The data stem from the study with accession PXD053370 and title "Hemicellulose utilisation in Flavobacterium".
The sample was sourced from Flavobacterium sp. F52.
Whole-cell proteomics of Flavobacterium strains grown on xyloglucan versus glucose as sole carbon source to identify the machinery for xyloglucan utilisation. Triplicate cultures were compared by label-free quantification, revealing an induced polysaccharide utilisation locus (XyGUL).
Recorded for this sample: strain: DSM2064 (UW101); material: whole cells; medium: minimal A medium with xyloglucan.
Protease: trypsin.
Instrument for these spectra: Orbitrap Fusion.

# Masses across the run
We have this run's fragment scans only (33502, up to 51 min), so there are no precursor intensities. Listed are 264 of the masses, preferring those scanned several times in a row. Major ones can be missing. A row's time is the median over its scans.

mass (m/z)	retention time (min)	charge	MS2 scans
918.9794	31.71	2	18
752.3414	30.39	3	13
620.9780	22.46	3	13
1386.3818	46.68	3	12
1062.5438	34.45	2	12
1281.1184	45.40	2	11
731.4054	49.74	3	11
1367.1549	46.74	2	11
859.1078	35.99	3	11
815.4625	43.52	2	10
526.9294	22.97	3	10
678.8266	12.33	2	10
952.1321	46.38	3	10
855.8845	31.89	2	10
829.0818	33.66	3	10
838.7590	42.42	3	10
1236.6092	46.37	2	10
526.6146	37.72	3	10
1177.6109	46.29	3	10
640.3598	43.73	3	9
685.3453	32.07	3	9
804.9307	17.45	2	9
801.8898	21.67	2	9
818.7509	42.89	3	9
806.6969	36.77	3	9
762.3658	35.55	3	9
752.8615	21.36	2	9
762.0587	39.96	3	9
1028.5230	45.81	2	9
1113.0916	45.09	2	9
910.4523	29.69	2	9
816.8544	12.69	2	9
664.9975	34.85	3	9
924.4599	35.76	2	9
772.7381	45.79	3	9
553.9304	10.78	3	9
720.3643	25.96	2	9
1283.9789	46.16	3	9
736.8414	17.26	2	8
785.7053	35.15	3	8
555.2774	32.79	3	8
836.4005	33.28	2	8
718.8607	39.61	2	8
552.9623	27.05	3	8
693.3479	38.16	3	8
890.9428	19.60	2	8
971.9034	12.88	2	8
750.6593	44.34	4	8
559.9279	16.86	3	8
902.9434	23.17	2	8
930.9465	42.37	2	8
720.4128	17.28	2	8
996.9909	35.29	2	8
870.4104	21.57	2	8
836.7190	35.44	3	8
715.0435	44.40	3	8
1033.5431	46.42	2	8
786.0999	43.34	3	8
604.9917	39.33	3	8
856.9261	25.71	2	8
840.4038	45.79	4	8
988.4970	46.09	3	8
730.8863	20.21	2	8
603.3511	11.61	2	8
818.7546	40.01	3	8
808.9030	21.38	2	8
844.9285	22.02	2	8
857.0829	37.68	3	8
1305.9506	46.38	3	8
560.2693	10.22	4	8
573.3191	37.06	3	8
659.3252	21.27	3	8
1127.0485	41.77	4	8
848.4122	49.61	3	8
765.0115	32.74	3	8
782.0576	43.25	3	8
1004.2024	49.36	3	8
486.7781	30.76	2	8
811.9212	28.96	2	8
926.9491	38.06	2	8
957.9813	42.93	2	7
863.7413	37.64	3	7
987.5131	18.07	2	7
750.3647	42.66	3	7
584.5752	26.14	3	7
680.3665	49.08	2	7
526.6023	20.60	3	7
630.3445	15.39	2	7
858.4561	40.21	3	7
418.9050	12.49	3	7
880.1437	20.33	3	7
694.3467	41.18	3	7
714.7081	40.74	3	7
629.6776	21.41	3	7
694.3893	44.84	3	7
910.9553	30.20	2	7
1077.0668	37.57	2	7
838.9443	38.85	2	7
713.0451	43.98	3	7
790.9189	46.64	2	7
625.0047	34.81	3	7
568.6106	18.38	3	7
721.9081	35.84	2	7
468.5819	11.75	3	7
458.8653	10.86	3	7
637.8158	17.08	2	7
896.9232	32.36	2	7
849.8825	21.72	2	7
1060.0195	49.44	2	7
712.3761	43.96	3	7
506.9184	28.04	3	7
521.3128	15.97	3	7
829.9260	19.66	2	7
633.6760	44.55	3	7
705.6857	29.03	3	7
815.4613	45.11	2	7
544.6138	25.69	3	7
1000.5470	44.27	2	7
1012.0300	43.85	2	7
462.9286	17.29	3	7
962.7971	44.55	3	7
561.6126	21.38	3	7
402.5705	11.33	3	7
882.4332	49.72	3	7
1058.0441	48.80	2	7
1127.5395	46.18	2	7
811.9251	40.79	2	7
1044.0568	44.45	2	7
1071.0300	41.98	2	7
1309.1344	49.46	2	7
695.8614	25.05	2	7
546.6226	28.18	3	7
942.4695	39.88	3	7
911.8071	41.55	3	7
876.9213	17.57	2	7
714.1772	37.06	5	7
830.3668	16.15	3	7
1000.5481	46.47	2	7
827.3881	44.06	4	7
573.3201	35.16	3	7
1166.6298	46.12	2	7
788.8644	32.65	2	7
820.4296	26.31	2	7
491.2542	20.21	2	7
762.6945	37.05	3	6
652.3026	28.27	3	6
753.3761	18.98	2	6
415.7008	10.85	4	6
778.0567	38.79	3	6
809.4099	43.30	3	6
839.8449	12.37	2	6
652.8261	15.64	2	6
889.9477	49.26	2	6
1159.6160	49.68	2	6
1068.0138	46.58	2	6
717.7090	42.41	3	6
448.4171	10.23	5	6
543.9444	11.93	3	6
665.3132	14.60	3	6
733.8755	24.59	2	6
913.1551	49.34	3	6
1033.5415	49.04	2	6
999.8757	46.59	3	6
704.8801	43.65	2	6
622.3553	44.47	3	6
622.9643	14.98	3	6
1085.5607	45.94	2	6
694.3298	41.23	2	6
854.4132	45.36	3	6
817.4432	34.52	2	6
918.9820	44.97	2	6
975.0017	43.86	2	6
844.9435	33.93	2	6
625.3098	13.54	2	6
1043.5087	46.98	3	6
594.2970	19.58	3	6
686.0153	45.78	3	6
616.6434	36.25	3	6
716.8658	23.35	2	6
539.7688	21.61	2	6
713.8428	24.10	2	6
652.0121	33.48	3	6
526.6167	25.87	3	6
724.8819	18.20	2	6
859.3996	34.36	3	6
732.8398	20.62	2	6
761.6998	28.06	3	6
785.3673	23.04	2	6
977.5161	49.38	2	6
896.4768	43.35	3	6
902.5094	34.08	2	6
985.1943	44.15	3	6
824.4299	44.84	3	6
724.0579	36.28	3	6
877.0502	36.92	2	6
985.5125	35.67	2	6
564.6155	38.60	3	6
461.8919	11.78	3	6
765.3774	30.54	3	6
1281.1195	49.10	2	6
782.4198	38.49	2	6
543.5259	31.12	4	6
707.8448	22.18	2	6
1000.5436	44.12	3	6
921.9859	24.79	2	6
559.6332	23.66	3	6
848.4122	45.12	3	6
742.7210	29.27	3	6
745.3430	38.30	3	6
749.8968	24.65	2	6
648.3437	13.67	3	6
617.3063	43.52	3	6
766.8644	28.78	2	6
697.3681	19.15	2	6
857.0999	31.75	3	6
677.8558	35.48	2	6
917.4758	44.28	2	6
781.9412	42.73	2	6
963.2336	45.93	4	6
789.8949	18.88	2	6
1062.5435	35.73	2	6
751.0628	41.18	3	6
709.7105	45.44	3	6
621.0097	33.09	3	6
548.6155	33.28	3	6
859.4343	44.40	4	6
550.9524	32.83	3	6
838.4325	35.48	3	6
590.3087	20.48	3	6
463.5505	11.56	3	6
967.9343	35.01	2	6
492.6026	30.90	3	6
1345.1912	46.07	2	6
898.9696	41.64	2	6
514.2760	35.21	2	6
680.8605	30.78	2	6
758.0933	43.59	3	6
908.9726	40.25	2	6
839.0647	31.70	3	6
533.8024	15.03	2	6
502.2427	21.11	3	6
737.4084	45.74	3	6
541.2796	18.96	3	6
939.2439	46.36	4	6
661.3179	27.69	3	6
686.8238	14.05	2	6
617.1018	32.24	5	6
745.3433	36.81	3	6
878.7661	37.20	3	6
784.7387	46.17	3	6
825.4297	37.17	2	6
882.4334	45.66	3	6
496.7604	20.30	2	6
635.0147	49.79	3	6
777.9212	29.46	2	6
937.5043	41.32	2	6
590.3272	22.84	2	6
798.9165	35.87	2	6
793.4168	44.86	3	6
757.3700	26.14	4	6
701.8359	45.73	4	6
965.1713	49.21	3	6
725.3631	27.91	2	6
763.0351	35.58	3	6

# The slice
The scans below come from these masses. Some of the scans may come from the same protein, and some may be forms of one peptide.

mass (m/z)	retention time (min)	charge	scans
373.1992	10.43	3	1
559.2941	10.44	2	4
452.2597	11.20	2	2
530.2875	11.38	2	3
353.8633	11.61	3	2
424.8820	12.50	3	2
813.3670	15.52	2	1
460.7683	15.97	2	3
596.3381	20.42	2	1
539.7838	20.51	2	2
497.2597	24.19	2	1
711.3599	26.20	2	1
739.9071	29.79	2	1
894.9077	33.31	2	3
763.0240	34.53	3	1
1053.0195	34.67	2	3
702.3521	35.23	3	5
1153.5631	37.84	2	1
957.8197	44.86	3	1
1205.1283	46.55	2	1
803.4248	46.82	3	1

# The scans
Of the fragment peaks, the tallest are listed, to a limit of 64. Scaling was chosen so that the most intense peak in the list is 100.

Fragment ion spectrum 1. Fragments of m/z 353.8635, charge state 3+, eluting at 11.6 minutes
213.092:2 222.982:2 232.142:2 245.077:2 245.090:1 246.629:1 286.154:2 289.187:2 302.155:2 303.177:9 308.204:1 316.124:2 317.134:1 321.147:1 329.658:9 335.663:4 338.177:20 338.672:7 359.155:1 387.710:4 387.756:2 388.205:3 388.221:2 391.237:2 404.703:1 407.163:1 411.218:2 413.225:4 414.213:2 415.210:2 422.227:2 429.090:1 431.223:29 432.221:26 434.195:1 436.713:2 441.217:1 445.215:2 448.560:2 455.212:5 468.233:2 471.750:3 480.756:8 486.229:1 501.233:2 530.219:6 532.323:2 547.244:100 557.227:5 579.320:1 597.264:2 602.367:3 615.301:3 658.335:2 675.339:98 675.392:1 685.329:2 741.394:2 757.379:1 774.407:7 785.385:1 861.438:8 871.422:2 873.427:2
What it could be:
1) VVSVKDEAGR (0.99)
Fragment matches: 547.244 [y5], 675.339 [y6], 431.223 [y8^2], 432.221 [y4], 338.177 [y6^2], 303.177 [y3], 329.658 [y6-17^2], 861.438 [y8], 480.756 [y9^2], 774.407 [y7], 530.219 [y5-17], 387.710 [y7^2], 471.750 [y9-18^2], 232.142 [y2], 414.213 [y4-18], 245.077 [internal DE], 286.154 [y3-17], 757.379 [y7-17]

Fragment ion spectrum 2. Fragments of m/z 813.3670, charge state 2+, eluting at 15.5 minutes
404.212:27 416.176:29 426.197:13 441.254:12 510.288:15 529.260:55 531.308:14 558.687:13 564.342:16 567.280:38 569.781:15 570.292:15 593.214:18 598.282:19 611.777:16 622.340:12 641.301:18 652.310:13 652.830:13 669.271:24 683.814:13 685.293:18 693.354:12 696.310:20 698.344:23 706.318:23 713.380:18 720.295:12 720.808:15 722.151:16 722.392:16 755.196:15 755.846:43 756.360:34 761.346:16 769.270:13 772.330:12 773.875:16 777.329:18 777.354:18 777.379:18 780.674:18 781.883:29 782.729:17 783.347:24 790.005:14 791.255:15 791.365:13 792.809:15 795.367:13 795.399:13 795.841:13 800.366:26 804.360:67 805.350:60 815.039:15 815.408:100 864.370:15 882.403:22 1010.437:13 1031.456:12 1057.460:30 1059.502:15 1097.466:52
What it could be:
1) DKGDLSENAEYDAAK (0.99)
Protein: Transcription elongation factor GreA (greA, A0A1G5AN50, Flavobacterium anhuiense)
Fragment matches: 804.360 [prec-18^2], 529.260 [b5], 1097.466 [y10], 755.846 [y14^2], 567.280 [y5], 416.176 [b4], 404.212 [y4], 669.271 [b12^2], 696.310 [y6], 598.282 [b6-18], 864.370 [y8-17], 1010.437 [y9]

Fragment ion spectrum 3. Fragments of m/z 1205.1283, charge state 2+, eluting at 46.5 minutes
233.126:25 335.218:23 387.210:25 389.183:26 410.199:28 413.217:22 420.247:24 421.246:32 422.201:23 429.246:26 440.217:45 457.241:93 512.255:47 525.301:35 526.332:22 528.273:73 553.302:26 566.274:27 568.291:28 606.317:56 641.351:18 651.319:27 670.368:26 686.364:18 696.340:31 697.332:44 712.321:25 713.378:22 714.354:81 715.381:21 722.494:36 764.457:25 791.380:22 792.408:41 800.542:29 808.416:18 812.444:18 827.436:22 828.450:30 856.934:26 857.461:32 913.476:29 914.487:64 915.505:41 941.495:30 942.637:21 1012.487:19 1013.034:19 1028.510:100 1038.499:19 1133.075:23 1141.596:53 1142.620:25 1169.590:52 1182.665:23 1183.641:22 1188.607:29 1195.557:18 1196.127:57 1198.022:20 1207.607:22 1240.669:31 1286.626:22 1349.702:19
What it could be:
1) GTNLAAWLDNLVLN(deam)GHLWSVSK (0.80)
Fragment matches: 1028.510 [y9], 457.241 [b5], 714.354 [b7], 528.273 [b6], 1196.127 [prec-18^2], 606.317 [y5], 1141.596 [y10], 1169.590 [b11], 440.217 [b5-17], 697.332 [b7-17], 696.340 [b7-18], 1240.669 [y11], 941.495 [y16^2], 913.476 [y8], 429.246 [a5], 420.247 [y4], 827.436 [b8], 1038.499 [b10-18], 686.364 [a7]

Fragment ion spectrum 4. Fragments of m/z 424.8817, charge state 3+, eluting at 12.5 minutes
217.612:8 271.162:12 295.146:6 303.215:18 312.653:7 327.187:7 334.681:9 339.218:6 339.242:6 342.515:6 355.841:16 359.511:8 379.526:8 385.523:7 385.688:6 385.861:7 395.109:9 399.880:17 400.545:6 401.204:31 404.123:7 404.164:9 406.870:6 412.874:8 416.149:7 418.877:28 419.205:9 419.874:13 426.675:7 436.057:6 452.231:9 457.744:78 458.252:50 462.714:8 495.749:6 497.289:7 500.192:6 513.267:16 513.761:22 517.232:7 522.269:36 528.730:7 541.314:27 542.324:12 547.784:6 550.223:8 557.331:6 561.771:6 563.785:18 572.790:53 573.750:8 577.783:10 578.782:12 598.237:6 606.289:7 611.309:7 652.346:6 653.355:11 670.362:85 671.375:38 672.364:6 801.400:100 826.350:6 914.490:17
What it could be:
1) GATELMETHKR (0.99)
Fragment matches: 801.400 [y6], 670.362 [y5], 457.744 [y7^2], 572.790 [y9^2], 522.269 [y8^2], 401.204 [y6^2], 418.877 [prec-18^3], 541.314 [y4], 513.761 [y8-17^2], 563.785 [y9-18^2], 303.215 [y2], 914.490 [y7], 513.267 [y8-18^2], 271.162 [y4^2], 419.205 [prec-17^3], 652.346 [y5-18]

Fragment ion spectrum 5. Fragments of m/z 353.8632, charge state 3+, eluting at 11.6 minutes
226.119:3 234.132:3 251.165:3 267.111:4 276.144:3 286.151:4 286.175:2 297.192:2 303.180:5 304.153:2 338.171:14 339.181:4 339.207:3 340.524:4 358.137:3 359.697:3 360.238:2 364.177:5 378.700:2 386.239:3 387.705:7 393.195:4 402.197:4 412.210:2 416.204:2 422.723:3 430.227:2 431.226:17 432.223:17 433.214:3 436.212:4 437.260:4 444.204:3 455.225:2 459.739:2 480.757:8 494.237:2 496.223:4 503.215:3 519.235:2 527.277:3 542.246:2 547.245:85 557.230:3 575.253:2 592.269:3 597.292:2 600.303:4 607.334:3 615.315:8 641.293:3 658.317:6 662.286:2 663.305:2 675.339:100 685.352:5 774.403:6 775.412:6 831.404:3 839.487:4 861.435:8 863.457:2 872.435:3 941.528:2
Same precursor as scan 1 and at about the same time. The peaks in common include that scan's y5, y6, y6^2, y7, y7^2, y8, y8^2 and y9^2.
What it could be:
1) VVSVKDEAGR (0.99)
Fragment matches: 675.339 [y6], 547.245 [y5], 432.223 [y4], 431.226 [y8^2], 338.171 [y6^2], 480.757 [y9^2], 861.435 [y8], 387.705 [y7^2], 658.317 [y6-17], 774.403 [y7], 303.180 [y3], 286.151 [y3-17], 444.204 [internal KDEA], 378.700 [y7-18^2], 286.175 [b3], 430.227 [internal SVKD]

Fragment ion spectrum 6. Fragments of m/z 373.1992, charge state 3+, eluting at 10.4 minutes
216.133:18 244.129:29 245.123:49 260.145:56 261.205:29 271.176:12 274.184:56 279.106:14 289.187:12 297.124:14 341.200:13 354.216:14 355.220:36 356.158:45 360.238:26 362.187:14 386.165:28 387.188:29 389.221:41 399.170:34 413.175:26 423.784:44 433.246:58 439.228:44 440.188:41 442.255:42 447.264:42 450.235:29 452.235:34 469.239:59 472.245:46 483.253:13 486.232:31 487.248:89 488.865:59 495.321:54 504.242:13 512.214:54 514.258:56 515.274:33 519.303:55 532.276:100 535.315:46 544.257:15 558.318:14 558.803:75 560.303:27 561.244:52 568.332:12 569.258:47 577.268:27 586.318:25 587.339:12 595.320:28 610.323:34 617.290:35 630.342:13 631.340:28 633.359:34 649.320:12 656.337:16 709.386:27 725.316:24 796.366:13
What it could be:
1) KAATDVENAAK (0.90)
Fragment matches: 532.276 [y5], 487.248 [b5], 469.239 [b5-18], 514.258 [y5-18], 244.129 [b5^2], 631.340 [y6], 586.318 [b6], 354.216 [b4-18], 271.176 [b3], 289.187 [y3]

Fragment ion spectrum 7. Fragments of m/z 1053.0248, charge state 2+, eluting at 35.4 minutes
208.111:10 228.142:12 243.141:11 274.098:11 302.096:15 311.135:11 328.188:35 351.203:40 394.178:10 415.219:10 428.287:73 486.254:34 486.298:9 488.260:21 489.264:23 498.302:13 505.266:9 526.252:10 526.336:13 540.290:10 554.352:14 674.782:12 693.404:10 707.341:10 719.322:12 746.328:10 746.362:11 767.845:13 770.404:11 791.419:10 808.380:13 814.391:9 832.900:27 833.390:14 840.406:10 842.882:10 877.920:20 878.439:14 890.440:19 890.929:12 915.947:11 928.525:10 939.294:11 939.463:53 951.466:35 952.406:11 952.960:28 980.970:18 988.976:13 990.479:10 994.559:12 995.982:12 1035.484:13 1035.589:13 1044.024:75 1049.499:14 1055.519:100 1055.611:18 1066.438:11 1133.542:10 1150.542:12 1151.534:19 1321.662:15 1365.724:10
What it could be:
1) LDVILGGGWNKYEGDHFGK (0.90)
Fragment matches: 1044.024 [prec-18^2], 351.203 [y3], 328.188 [b3], 951.466 [b17^2], 832.900 [y15^2], 488.260 [y4], 877.920 [b16^2], 302.096 [internal EGD], 554.352 [b5], 767.845 [y14-17^2], 719.322 [y12^2], 952.406 [y8]

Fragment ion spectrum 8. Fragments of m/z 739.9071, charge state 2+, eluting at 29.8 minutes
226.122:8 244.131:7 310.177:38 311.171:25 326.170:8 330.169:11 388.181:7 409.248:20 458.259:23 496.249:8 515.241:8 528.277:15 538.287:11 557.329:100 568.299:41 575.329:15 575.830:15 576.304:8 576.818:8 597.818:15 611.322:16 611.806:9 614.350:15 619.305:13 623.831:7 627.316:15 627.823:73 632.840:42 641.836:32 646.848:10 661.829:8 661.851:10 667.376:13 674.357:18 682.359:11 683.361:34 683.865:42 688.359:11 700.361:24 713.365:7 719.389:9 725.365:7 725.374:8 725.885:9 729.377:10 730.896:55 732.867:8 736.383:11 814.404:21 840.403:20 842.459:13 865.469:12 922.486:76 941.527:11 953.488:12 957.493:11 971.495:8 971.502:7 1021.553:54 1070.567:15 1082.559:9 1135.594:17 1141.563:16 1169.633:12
What it could be:
1) LTDKVGDLVEVYK (0.99)
Fragment matches: 557.329 [b5], 922.486 [y8], 730.896 [prec-18^2], 1021.553 [y9], 632.840 [y11^2], 683.865 [y12^2 iso1], 310.177 [y2], 683.361 [y12^2], 458.259 [b4], 409.248 [y3], 674.357 [y12-18^2], 575.830 [y10^2 iso1], 575.329 [y10^2], 614.350 [b6], 1070.567 [b10], 842.459 [b8], 865.469 [y7], 1169.633 [b11], 330.169 [b3], 941.527 [b9], 538.287 [y4], 729.377 [b7], 576.818 [b11-17^2], 623.831 [y11-18^2], 244.131 [internal DK]

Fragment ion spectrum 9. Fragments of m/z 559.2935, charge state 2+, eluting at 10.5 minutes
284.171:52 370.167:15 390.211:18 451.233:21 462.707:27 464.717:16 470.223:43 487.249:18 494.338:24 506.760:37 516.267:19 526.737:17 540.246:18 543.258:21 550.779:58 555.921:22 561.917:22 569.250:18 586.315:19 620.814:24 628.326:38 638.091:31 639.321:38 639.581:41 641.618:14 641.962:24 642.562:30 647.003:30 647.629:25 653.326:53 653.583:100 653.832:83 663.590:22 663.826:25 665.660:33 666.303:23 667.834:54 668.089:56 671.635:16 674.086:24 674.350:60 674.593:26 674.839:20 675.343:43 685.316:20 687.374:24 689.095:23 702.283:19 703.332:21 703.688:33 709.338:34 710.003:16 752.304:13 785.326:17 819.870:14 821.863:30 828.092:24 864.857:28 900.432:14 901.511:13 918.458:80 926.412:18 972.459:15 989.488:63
What it could be:
1) KAATDVENAAK (0.99)
Fragment matches: 918.458 [y9], 989.488 [y10], 550.779 [prec-17^2], 470.223 [b5-17], 586.315 [b6], 487.249 [b5], 972.459 [y10-17], 900.432 [b9]

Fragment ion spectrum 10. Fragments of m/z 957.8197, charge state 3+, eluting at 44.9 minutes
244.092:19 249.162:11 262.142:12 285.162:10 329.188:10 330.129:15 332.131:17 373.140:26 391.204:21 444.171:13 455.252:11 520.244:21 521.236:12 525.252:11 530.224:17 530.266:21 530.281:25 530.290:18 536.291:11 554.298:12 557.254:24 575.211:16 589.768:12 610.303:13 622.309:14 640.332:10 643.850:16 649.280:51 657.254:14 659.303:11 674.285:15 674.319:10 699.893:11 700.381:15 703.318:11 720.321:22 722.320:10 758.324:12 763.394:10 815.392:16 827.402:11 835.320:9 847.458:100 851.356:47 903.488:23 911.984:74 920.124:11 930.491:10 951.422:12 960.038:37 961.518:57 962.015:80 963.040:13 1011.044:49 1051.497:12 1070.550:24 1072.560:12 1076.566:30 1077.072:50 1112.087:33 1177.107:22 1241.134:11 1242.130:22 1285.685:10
What it could be:
1) LYNEEAMVVEPAGALTIAALDFYKDK (0.90)
Protein: L-threonine dehydratase (ilvA, A0AAC9D1E6, Flavobacterium anhuiense)
Fragment matches: 847.458 [y16^2], 962.015 [y18^2 iso1], 911.984 [y17^2], 961.518 [y18^2], 649.280 [b5], 1077.072 [y20^2 iso1], 1011.044 [y19^2], 851.356 [b7], 1112.087 [y21^2], 1076.566 [y20^2], 1070.550 [y9], 720.321 [b6], 391.204 [b3], 520.244 [b4], 244.092 [internal NE], 815.392 [y6], 330.129 [internal EEA], 444.171 [internal NEEA], 262.142 [y2], 920.124 [y25^3], 1241.134 [y23^2], 249.162 [a2]

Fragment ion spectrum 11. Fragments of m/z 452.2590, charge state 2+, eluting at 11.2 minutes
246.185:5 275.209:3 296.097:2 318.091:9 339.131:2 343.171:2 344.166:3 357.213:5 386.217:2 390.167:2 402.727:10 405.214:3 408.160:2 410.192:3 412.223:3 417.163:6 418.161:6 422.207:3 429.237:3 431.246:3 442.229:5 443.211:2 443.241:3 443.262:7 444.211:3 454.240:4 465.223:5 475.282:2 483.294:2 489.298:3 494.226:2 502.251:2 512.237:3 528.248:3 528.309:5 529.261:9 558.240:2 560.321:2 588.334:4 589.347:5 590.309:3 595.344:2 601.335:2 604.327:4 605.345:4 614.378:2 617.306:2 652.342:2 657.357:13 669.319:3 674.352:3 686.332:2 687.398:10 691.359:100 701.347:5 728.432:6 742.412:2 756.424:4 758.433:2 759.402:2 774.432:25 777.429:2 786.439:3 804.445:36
What it could be:
1) VLSDDVKK (0.99)
Protein: peptidylprolyl isomerase (NU08_3701, A0A444VUJ9, Flavobacterium anhuiense)
Fragment matches: 691.359 [y6], 804.445 [y7], 402.727 [y7^2], 318.091 [internal SDD], 443.262 [prec-18^2], 417.163 [internal SDDV], 604.327 [y5], 512.237 [b5-18], 489.298 [y4], 786.439 [y7-18], 275.209 [y2]
Probable co-eluting peptide: KSVNVEVK, charge 2, m/z 451.77; its peaks: 528.309 [b5], 588.334 [y5], 657.357 [b6], 687.398 [y6], 756.424 [b7], 774.432 [y7]

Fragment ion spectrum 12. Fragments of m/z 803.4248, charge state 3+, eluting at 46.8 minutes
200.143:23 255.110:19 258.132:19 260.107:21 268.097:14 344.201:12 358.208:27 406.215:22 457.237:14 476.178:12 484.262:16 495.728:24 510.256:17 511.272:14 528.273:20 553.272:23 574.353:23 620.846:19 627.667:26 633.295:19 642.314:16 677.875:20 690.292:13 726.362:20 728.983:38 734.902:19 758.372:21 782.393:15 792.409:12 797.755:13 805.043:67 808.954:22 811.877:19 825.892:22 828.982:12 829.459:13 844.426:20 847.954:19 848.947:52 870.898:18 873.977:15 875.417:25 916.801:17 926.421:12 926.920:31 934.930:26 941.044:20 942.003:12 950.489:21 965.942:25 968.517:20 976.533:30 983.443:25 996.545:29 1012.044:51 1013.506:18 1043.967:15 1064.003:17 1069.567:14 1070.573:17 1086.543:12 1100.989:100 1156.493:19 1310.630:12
What it could be:
1) GTNLAAWLDNLVLNGHLWSVSK (0.60)
Fragment matches: 1012.044 [y18^2], 976.533 [y17^2], 528.273 [b6], 255.110 [b3-18], 847.954 [y15^2], 510.256 [b6-18], 457.237 [b5], 797.755 [prec-17^3]

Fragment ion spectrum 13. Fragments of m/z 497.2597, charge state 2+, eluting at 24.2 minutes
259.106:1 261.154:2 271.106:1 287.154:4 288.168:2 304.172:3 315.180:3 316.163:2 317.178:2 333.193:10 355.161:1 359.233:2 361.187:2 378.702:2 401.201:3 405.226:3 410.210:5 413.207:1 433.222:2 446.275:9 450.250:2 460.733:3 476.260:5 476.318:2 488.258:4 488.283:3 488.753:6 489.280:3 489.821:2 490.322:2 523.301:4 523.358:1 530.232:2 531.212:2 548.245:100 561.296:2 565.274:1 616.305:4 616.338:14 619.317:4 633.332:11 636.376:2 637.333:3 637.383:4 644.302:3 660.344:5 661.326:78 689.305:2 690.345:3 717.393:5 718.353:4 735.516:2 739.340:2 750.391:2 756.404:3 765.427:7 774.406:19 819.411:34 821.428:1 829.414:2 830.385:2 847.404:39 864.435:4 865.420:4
What it could be:
1) FREDLWK (0.99)
Protein: a variant or close relative of coproporphyrinogen oxidase (NU08_2894, A0A444VWN2, Flavobacterium anhuiense)
Fragment matches: 548.245 [b4], 661.326 [b5], 847.404 [b6], 819.411 [a6], 633.332 [a5], 333.193 [y2], 446.275 [y3], 488.753 [prec-17^2], 287.154 [b2-17], 488.258 [prec-18^2], 644.302 [b5-17], 690.345 [y5], 304.172 [b2], 315.180 [y2-18], 405.226 [a3], 433.222 [b3], 531.212 [b4-17], 829.414 [b6-18], 830.385 [b6-17], 530.232 [b4-18], 561.296 [y4], 316.163 [y2-17]

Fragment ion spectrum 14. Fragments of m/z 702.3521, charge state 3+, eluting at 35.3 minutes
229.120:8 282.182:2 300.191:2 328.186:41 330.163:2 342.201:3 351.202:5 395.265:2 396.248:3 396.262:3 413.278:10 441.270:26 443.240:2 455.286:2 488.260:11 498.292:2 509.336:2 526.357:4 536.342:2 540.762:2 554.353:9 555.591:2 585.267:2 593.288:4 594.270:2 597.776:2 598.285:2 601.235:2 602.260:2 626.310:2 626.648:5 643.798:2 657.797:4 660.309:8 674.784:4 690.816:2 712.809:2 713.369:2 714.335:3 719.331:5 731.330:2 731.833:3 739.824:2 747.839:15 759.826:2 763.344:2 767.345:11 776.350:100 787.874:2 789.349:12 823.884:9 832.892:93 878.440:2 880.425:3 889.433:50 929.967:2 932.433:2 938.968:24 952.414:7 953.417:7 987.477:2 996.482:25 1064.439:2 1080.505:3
The same neutral mass as scan 7, in a different charge state and at about the same time. The peaks in common include that scan's b3, b5, y3, y4, y8, y12^2 and y15^2.
What it could be:
1) LDVILGGGWNKYEGDHFGK (0.99)
Fragment matches: 776.350 [y14^2], 832.892 [y15^2], 889.433 [y16^2], 328.186 [b3], 441.270 [b4], 996.482 [y18^2], 938.968 [y17^2], 747.839 [y13^2], 789.349 [y7], 767.345 [y14-18^2], 488.260 [y4], 413.278 [a4], 823.884 [y15-18^2], 554.353 [b5], 229.120 [b2], 660.309 [y6], 953.417 [y8 iso1], 952.414 [y8], 351.202 [y3], 719.331 [y12^2], 593.288 [y16^3], 526.357 [a5], 880.425 [y16-18^2], 1080.505 [y9], 597.776 [y10^2], 540.762 [y9^2], 690.816 [y11^2], 300.191 [a3], 626.310 [y17^3], 929.967 [y17-18^2], 536.342 [b5-18], 987.477 [y18-18^2]

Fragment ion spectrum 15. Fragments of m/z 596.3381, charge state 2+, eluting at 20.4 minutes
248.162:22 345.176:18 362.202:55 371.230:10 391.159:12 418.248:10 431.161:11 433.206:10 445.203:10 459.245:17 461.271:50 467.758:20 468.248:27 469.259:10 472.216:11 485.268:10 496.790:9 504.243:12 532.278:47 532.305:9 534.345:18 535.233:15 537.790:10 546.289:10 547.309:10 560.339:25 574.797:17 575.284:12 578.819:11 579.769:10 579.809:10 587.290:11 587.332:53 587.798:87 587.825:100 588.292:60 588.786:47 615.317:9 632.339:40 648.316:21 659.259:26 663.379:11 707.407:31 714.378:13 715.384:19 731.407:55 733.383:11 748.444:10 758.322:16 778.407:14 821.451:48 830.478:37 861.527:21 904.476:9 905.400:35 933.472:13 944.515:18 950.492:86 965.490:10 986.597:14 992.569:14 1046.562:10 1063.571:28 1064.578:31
What it could be:
1) KLENFVVNTK (0.99)
Fragment matches: 587.825 [prec-17^2], 950.492 [y8], 362.202 [y3], 731.407 [b6], 587.332 [prec-18^2], 461.271 [y4], 821.451 [y7], 632.339 [b5], 830.478 [b7], 1064.578 [y9 iso1], 707.407 [y6], 1063.571 [y9], 468.248 [b4-17], 560.339 [y5], 248.162 [y2], 944.515 [b8], 345.176 [y3-17], 714.378 [b6-17], 933.472 [y8-17], 504.243 [internal LENF], 391.159 [internal ENF], 371.230 [b3], 485.268 [b4], 615.317 [b5-17]

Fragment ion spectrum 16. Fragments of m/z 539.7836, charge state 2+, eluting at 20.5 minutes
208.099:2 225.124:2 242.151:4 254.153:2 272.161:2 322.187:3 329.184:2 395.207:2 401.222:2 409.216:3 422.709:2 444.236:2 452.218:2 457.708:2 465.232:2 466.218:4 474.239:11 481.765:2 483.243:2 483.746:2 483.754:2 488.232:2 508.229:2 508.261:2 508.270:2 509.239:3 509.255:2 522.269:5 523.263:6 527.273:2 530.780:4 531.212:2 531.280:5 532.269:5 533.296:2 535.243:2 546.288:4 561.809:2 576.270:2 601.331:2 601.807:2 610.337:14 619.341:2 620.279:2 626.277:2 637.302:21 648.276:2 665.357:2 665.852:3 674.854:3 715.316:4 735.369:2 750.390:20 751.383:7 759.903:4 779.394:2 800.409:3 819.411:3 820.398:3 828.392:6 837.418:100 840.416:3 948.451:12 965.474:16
What it could be:
1) IQSLNNSFR (0.99)
Fragment matches: 837.418 [y7], 637.302 [y5], 750.390 [y6], 965.474 [y8], 948.451 [y8-17], 474.239 [y8-18^2], 523.263 [y4], 531.280 [prec-17^2], 242.151 [b2], 530.780 [prec-18^2], 409.216 [y3], 819.411 [y7-18], 322.187 [y2], 820.398 [y7-17], 483.746 [y8^2 iso1], 329.184 [b3], 620.279 [y5-17], 483.243 [y8^2], 225.124 [b2-17]

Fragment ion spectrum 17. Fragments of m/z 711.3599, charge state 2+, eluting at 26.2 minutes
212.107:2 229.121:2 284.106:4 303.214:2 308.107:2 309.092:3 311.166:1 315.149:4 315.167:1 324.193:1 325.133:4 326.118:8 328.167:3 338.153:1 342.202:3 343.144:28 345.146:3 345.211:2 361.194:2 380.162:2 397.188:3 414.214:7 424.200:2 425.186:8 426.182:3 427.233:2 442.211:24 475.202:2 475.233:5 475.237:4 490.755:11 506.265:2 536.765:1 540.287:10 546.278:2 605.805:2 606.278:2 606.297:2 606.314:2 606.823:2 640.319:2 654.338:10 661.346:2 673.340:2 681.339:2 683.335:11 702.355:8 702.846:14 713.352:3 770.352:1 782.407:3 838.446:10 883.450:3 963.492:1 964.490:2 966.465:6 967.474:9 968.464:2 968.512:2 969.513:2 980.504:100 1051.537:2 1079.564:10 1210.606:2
What it could be:
1) NPMVPTVHANWR (0.99)
Protein: coproporphyrinogen oxidase (NU08_2894, A0A444VWN2, Flavobacterium anhuiense)
Fragment matches: 980.504 [y8], 343.144 [b3], 442.211 [b4], 702.846 [prec-17^2], 683.335 [y5], 490.755 [y8^2], 654.338 [y11^2], 540.287 [y9^2], 1079.564 [y9], 326.118 [b3-17], 702.355 [prec-18^2], 425.186 [b4-17], 414.214 [a4], 475.237 [y3], 315.149 [a3], 325.133 [b3-18], 782.407 [y6], 328.167 [internal PMV], 883.450 [y7], 212.107 [b2], 640.319 [b6], 605.805 [y10^2], 546.278 [y4], 1210.606 [y10], 424.200 [b4-18], 964.490 [y8-17 iso1], 361.194 [y2], 963.492 [y8-17]

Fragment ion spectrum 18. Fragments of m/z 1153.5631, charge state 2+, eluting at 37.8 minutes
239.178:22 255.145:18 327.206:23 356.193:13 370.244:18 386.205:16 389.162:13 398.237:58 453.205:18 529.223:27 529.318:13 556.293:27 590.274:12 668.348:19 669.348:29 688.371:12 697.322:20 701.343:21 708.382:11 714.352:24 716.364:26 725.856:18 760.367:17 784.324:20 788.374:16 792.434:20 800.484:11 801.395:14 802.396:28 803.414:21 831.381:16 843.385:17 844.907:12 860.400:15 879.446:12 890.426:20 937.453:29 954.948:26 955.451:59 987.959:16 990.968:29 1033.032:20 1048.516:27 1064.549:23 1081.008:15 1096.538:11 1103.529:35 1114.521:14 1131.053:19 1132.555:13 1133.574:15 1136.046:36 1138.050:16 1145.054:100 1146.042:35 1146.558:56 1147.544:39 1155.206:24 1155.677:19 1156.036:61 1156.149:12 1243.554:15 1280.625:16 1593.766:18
What it could be:
1) GGVLAMANSGPATN(deam)GSQFFITHK (0.55)
Protein: peptidylprolyl isomerase (NU08_3701, A0A444VUJ9, Flavobacterium anhuiense), if the peptide is right
Fragment matches: 1145.054 [prec-17^2], 955.451 [b11], 398.237 [b5], 937.453 [b11-18], 529.223 [internal PATN(deam)GS], 954.948 [y18^2], 714.352 [b8], 327.206 [b4], 1064.549 [y9], 697.322 [b8-17], 792.434 [y6], 370.244 [a5], 788.374 [y15-17^2], 1280.625 [y11], 801.395 [b9], 844.907 [y16-18^2], 1096.538 [y21^2]

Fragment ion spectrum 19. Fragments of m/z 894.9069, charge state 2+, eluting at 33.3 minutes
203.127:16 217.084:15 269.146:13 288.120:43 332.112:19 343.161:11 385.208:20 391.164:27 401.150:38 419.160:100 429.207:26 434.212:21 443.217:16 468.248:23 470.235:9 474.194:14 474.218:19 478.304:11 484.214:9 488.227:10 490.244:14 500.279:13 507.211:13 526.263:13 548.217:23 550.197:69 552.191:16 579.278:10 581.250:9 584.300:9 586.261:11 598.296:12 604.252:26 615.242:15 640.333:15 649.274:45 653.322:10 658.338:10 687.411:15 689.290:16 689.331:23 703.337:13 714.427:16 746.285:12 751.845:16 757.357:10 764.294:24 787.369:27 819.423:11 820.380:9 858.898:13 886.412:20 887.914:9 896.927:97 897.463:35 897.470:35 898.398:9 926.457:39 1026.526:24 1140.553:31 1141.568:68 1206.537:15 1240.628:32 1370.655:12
What it could be:
1) TDAMMVDVESLESHPK (0.99)
Fragment matches: 419.160 [b4], 550.197 [b5], 649.274 [b6], 288.120 [b3], 926.457 [y8], 401.150 [b4-18], 1140.553 [y10], 391.164 [a4], 764.294 [b7], 468.248 [y4], 886.412 [prec-17^2], 217.084 [b2], 1370.655 [y12], 746.285 [b7-18], 579.278 [y5-18]

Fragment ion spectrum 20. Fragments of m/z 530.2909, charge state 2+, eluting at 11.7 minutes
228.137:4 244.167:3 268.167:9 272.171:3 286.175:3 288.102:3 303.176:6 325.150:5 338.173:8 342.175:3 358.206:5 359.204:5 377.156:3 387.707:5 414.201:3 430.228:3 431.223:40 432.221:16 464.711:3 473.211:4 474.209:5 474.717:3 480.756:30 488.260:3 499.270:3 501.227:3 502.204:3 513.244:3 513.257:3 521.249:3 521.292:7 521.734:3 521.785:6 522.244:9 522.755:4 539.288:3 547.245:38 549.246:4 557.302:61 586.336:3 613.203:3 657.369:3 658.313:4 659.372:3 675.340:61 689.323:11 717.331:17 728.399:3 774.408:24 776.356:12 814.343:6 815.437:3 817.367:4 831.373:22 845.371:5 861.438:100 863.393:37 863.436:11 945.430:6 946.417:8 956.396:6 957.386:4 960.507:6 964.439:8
Same neutral mass as scan 5, at another charge and at about the same time. Shared peaks include scan 5's y5, y6, y6^2, y7, y7^2, y8, y8^2 and y9^2.
What it could be:
1) VVSVKDEAGR (0.99)
Fragment matches: 861.438 [y8], 675.340 [y6], 431.223 [y8^2], 547.245 [y5], 480.756 [y9^2], 774.408 [y7], 432.221 [y4], 268.167 [b3-18], 338.173 [y6^2], 960.507 [y9], 303.176 [y3], 387.707 [y7^2], 658.313 [y6-17], 286.175 [b3], 430.228 [internal SVKD]
Probable co-eluting peptide: LNNC(cam)PTSPR, charge 2, m/z 529.75; its peaks: 272.171 [y2], 342.175 [b3], 359.204 [y3], 502.204 [b4], 557.302 [y5], 717.331 [y6], 831.373 [y7]

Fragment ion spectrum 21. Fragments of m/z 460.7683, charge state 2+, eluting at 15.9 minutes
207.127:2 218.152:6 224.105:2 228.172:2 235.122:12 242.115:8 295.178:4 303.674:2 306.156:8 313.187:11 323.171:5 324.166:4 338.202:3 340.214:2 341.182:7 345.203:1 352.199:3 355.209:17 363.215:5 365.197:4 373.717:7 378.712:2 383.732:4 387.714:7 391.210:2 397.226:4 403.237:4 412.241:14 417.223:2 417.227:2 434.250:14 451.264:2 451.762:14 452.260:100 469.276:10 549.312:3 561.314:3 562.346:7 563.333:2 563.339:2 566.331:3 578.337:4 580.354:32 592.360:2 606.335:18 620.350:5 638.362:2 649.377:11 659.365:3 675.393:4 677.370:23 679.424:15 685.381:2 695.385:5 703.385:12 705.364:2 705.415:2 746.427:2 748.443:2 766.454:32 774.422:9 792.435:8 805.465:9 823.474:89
What it could be:
1) PGSVKPHAK (0.90)
Protein: a variant or close relative of Elongation factor Tu (tuf, A0A444W185, Flavobacterium anhuiense)
Fragment matches: 452.260 [y4], 823.474 [y8], 580.354 [y5], 766.454 [y7], 355.209 [y3], 679.424 [y6], 434.250 [y4-18], 412.241 [y8^2], 451.762 [prec-18^2], 703.385 [b7], 313.187 [a4], 469.276 [b5], 805.465 [y8-18], 774.422 [b8], 242.115 [b3], 306.156 [internal PHA], 341.182 [b4], 387.714 [b8^2], 218.152 [y2], 323.171 [b4-18], 363.215 [internal KPH], 383.732 [y7^2], 675.393 [a7], 403.237 [y8-18^2], 566.331 [b6], 352.199 [b7^2], 224.105 [b3-18], 563.333 [y5-17], 378.712 [b8-18^2], 685.381 [b7-18], 451.264 [b5-18], 340.214 [y6^2], 228.172 [internal VK], 748.443 [y7-18], 746.427 [a8]

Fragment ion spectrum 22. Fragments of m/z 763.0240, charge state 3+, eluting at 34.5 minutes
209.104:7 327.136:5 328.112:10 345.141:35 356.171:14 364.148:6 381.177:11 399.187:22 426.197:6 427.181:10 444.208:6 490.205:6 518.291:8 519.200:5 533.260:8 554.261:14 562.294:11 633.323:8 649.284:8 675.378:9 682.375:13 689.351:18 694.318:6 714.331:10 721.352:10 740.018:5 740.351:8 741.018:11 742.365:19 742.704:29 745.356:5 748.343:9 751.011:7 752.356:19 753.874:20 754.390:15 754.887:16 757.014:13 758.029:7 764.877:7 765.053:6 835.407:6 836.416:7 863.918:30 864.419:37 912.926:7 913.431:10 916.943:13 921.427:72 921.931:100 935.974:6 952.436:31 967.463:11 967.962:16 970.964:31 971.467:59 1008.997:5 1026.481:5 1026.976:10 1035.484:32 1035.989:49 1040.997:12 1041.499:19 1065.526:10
What it could be: unassigned
A peptide near this m/z would explain some peaks: TNEVDGYEALQLGFDDKNEK, charge 3, m/z 762.35; its peaks: 345.141 [b3], 444.208 [b4], 518.291 [y4], 633.323 [y5], 748.343 [y6], 952.436 [y8], 1065.526 [y9]

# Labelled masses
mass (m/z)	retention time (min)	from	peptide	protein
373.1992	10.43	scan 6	KAATDVENAAK	-
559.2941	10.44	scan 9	KAATDVENAAK	-
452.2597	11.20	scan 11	VLSDDVKK	peptidylprolyl isomerase (A0A444VUJ9)
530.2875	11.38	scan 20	VVSVKDEAGR	-
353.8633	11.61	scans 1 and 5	VVSVKDEAGR	-
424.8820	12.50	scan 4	GATELMETHKR	-
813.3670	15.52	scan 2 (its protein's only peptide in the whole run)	DKGDLSENAEYDAAK	greA (rests on one peptide)
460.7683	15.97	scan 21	PGSVKPHAK	a variant or close relative of tuf
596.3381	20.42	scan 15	KLENFVVNTK	-
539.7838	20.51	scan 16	IQSLNNSFR	-
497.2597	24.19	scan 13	FREDLWK	a variant or close relative of coproporphyrinogen oxidase (A0A444VWN2)
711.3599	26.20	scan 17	NPMVPTVHANWR	coproporphyrinogen oxidase (A0A444VWN2)
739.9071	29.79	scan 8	LTDKVGDLVEVYK	-
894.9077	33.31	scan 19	TDAMMVDVESLESHPK	-
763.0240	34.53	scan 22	not assigned	-
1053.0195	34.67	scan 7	LDVILGGGWNKYEGDHFGK	-
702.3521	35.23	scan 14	LDVILGGGWNKYEGDHFGK	-
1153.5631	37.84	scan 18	GGVLAMANSGPATN(deam)GSQFFITHK (uncertain)	peptidylprolyl isomerase (A0A444VUJ9), if the peptide is right
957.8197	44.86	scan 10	LYNEEAMVVEPAGALTIAALDFYKDK	ilvA
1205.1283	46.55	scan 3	GTNLAAWLDNLVLN(deam)GHLWSVSK (uncertain)	-
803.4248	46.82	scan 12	GTNLAAWLDNLVLNGHLWSVSK (uncertain)	-

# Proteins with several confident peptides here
- Scans 13 and 17: 2 peptides of coproporphyrinogen oxidase (NU08_2894, A0A444VWN2, Flavobacterium anhuiense) or of its close relatives.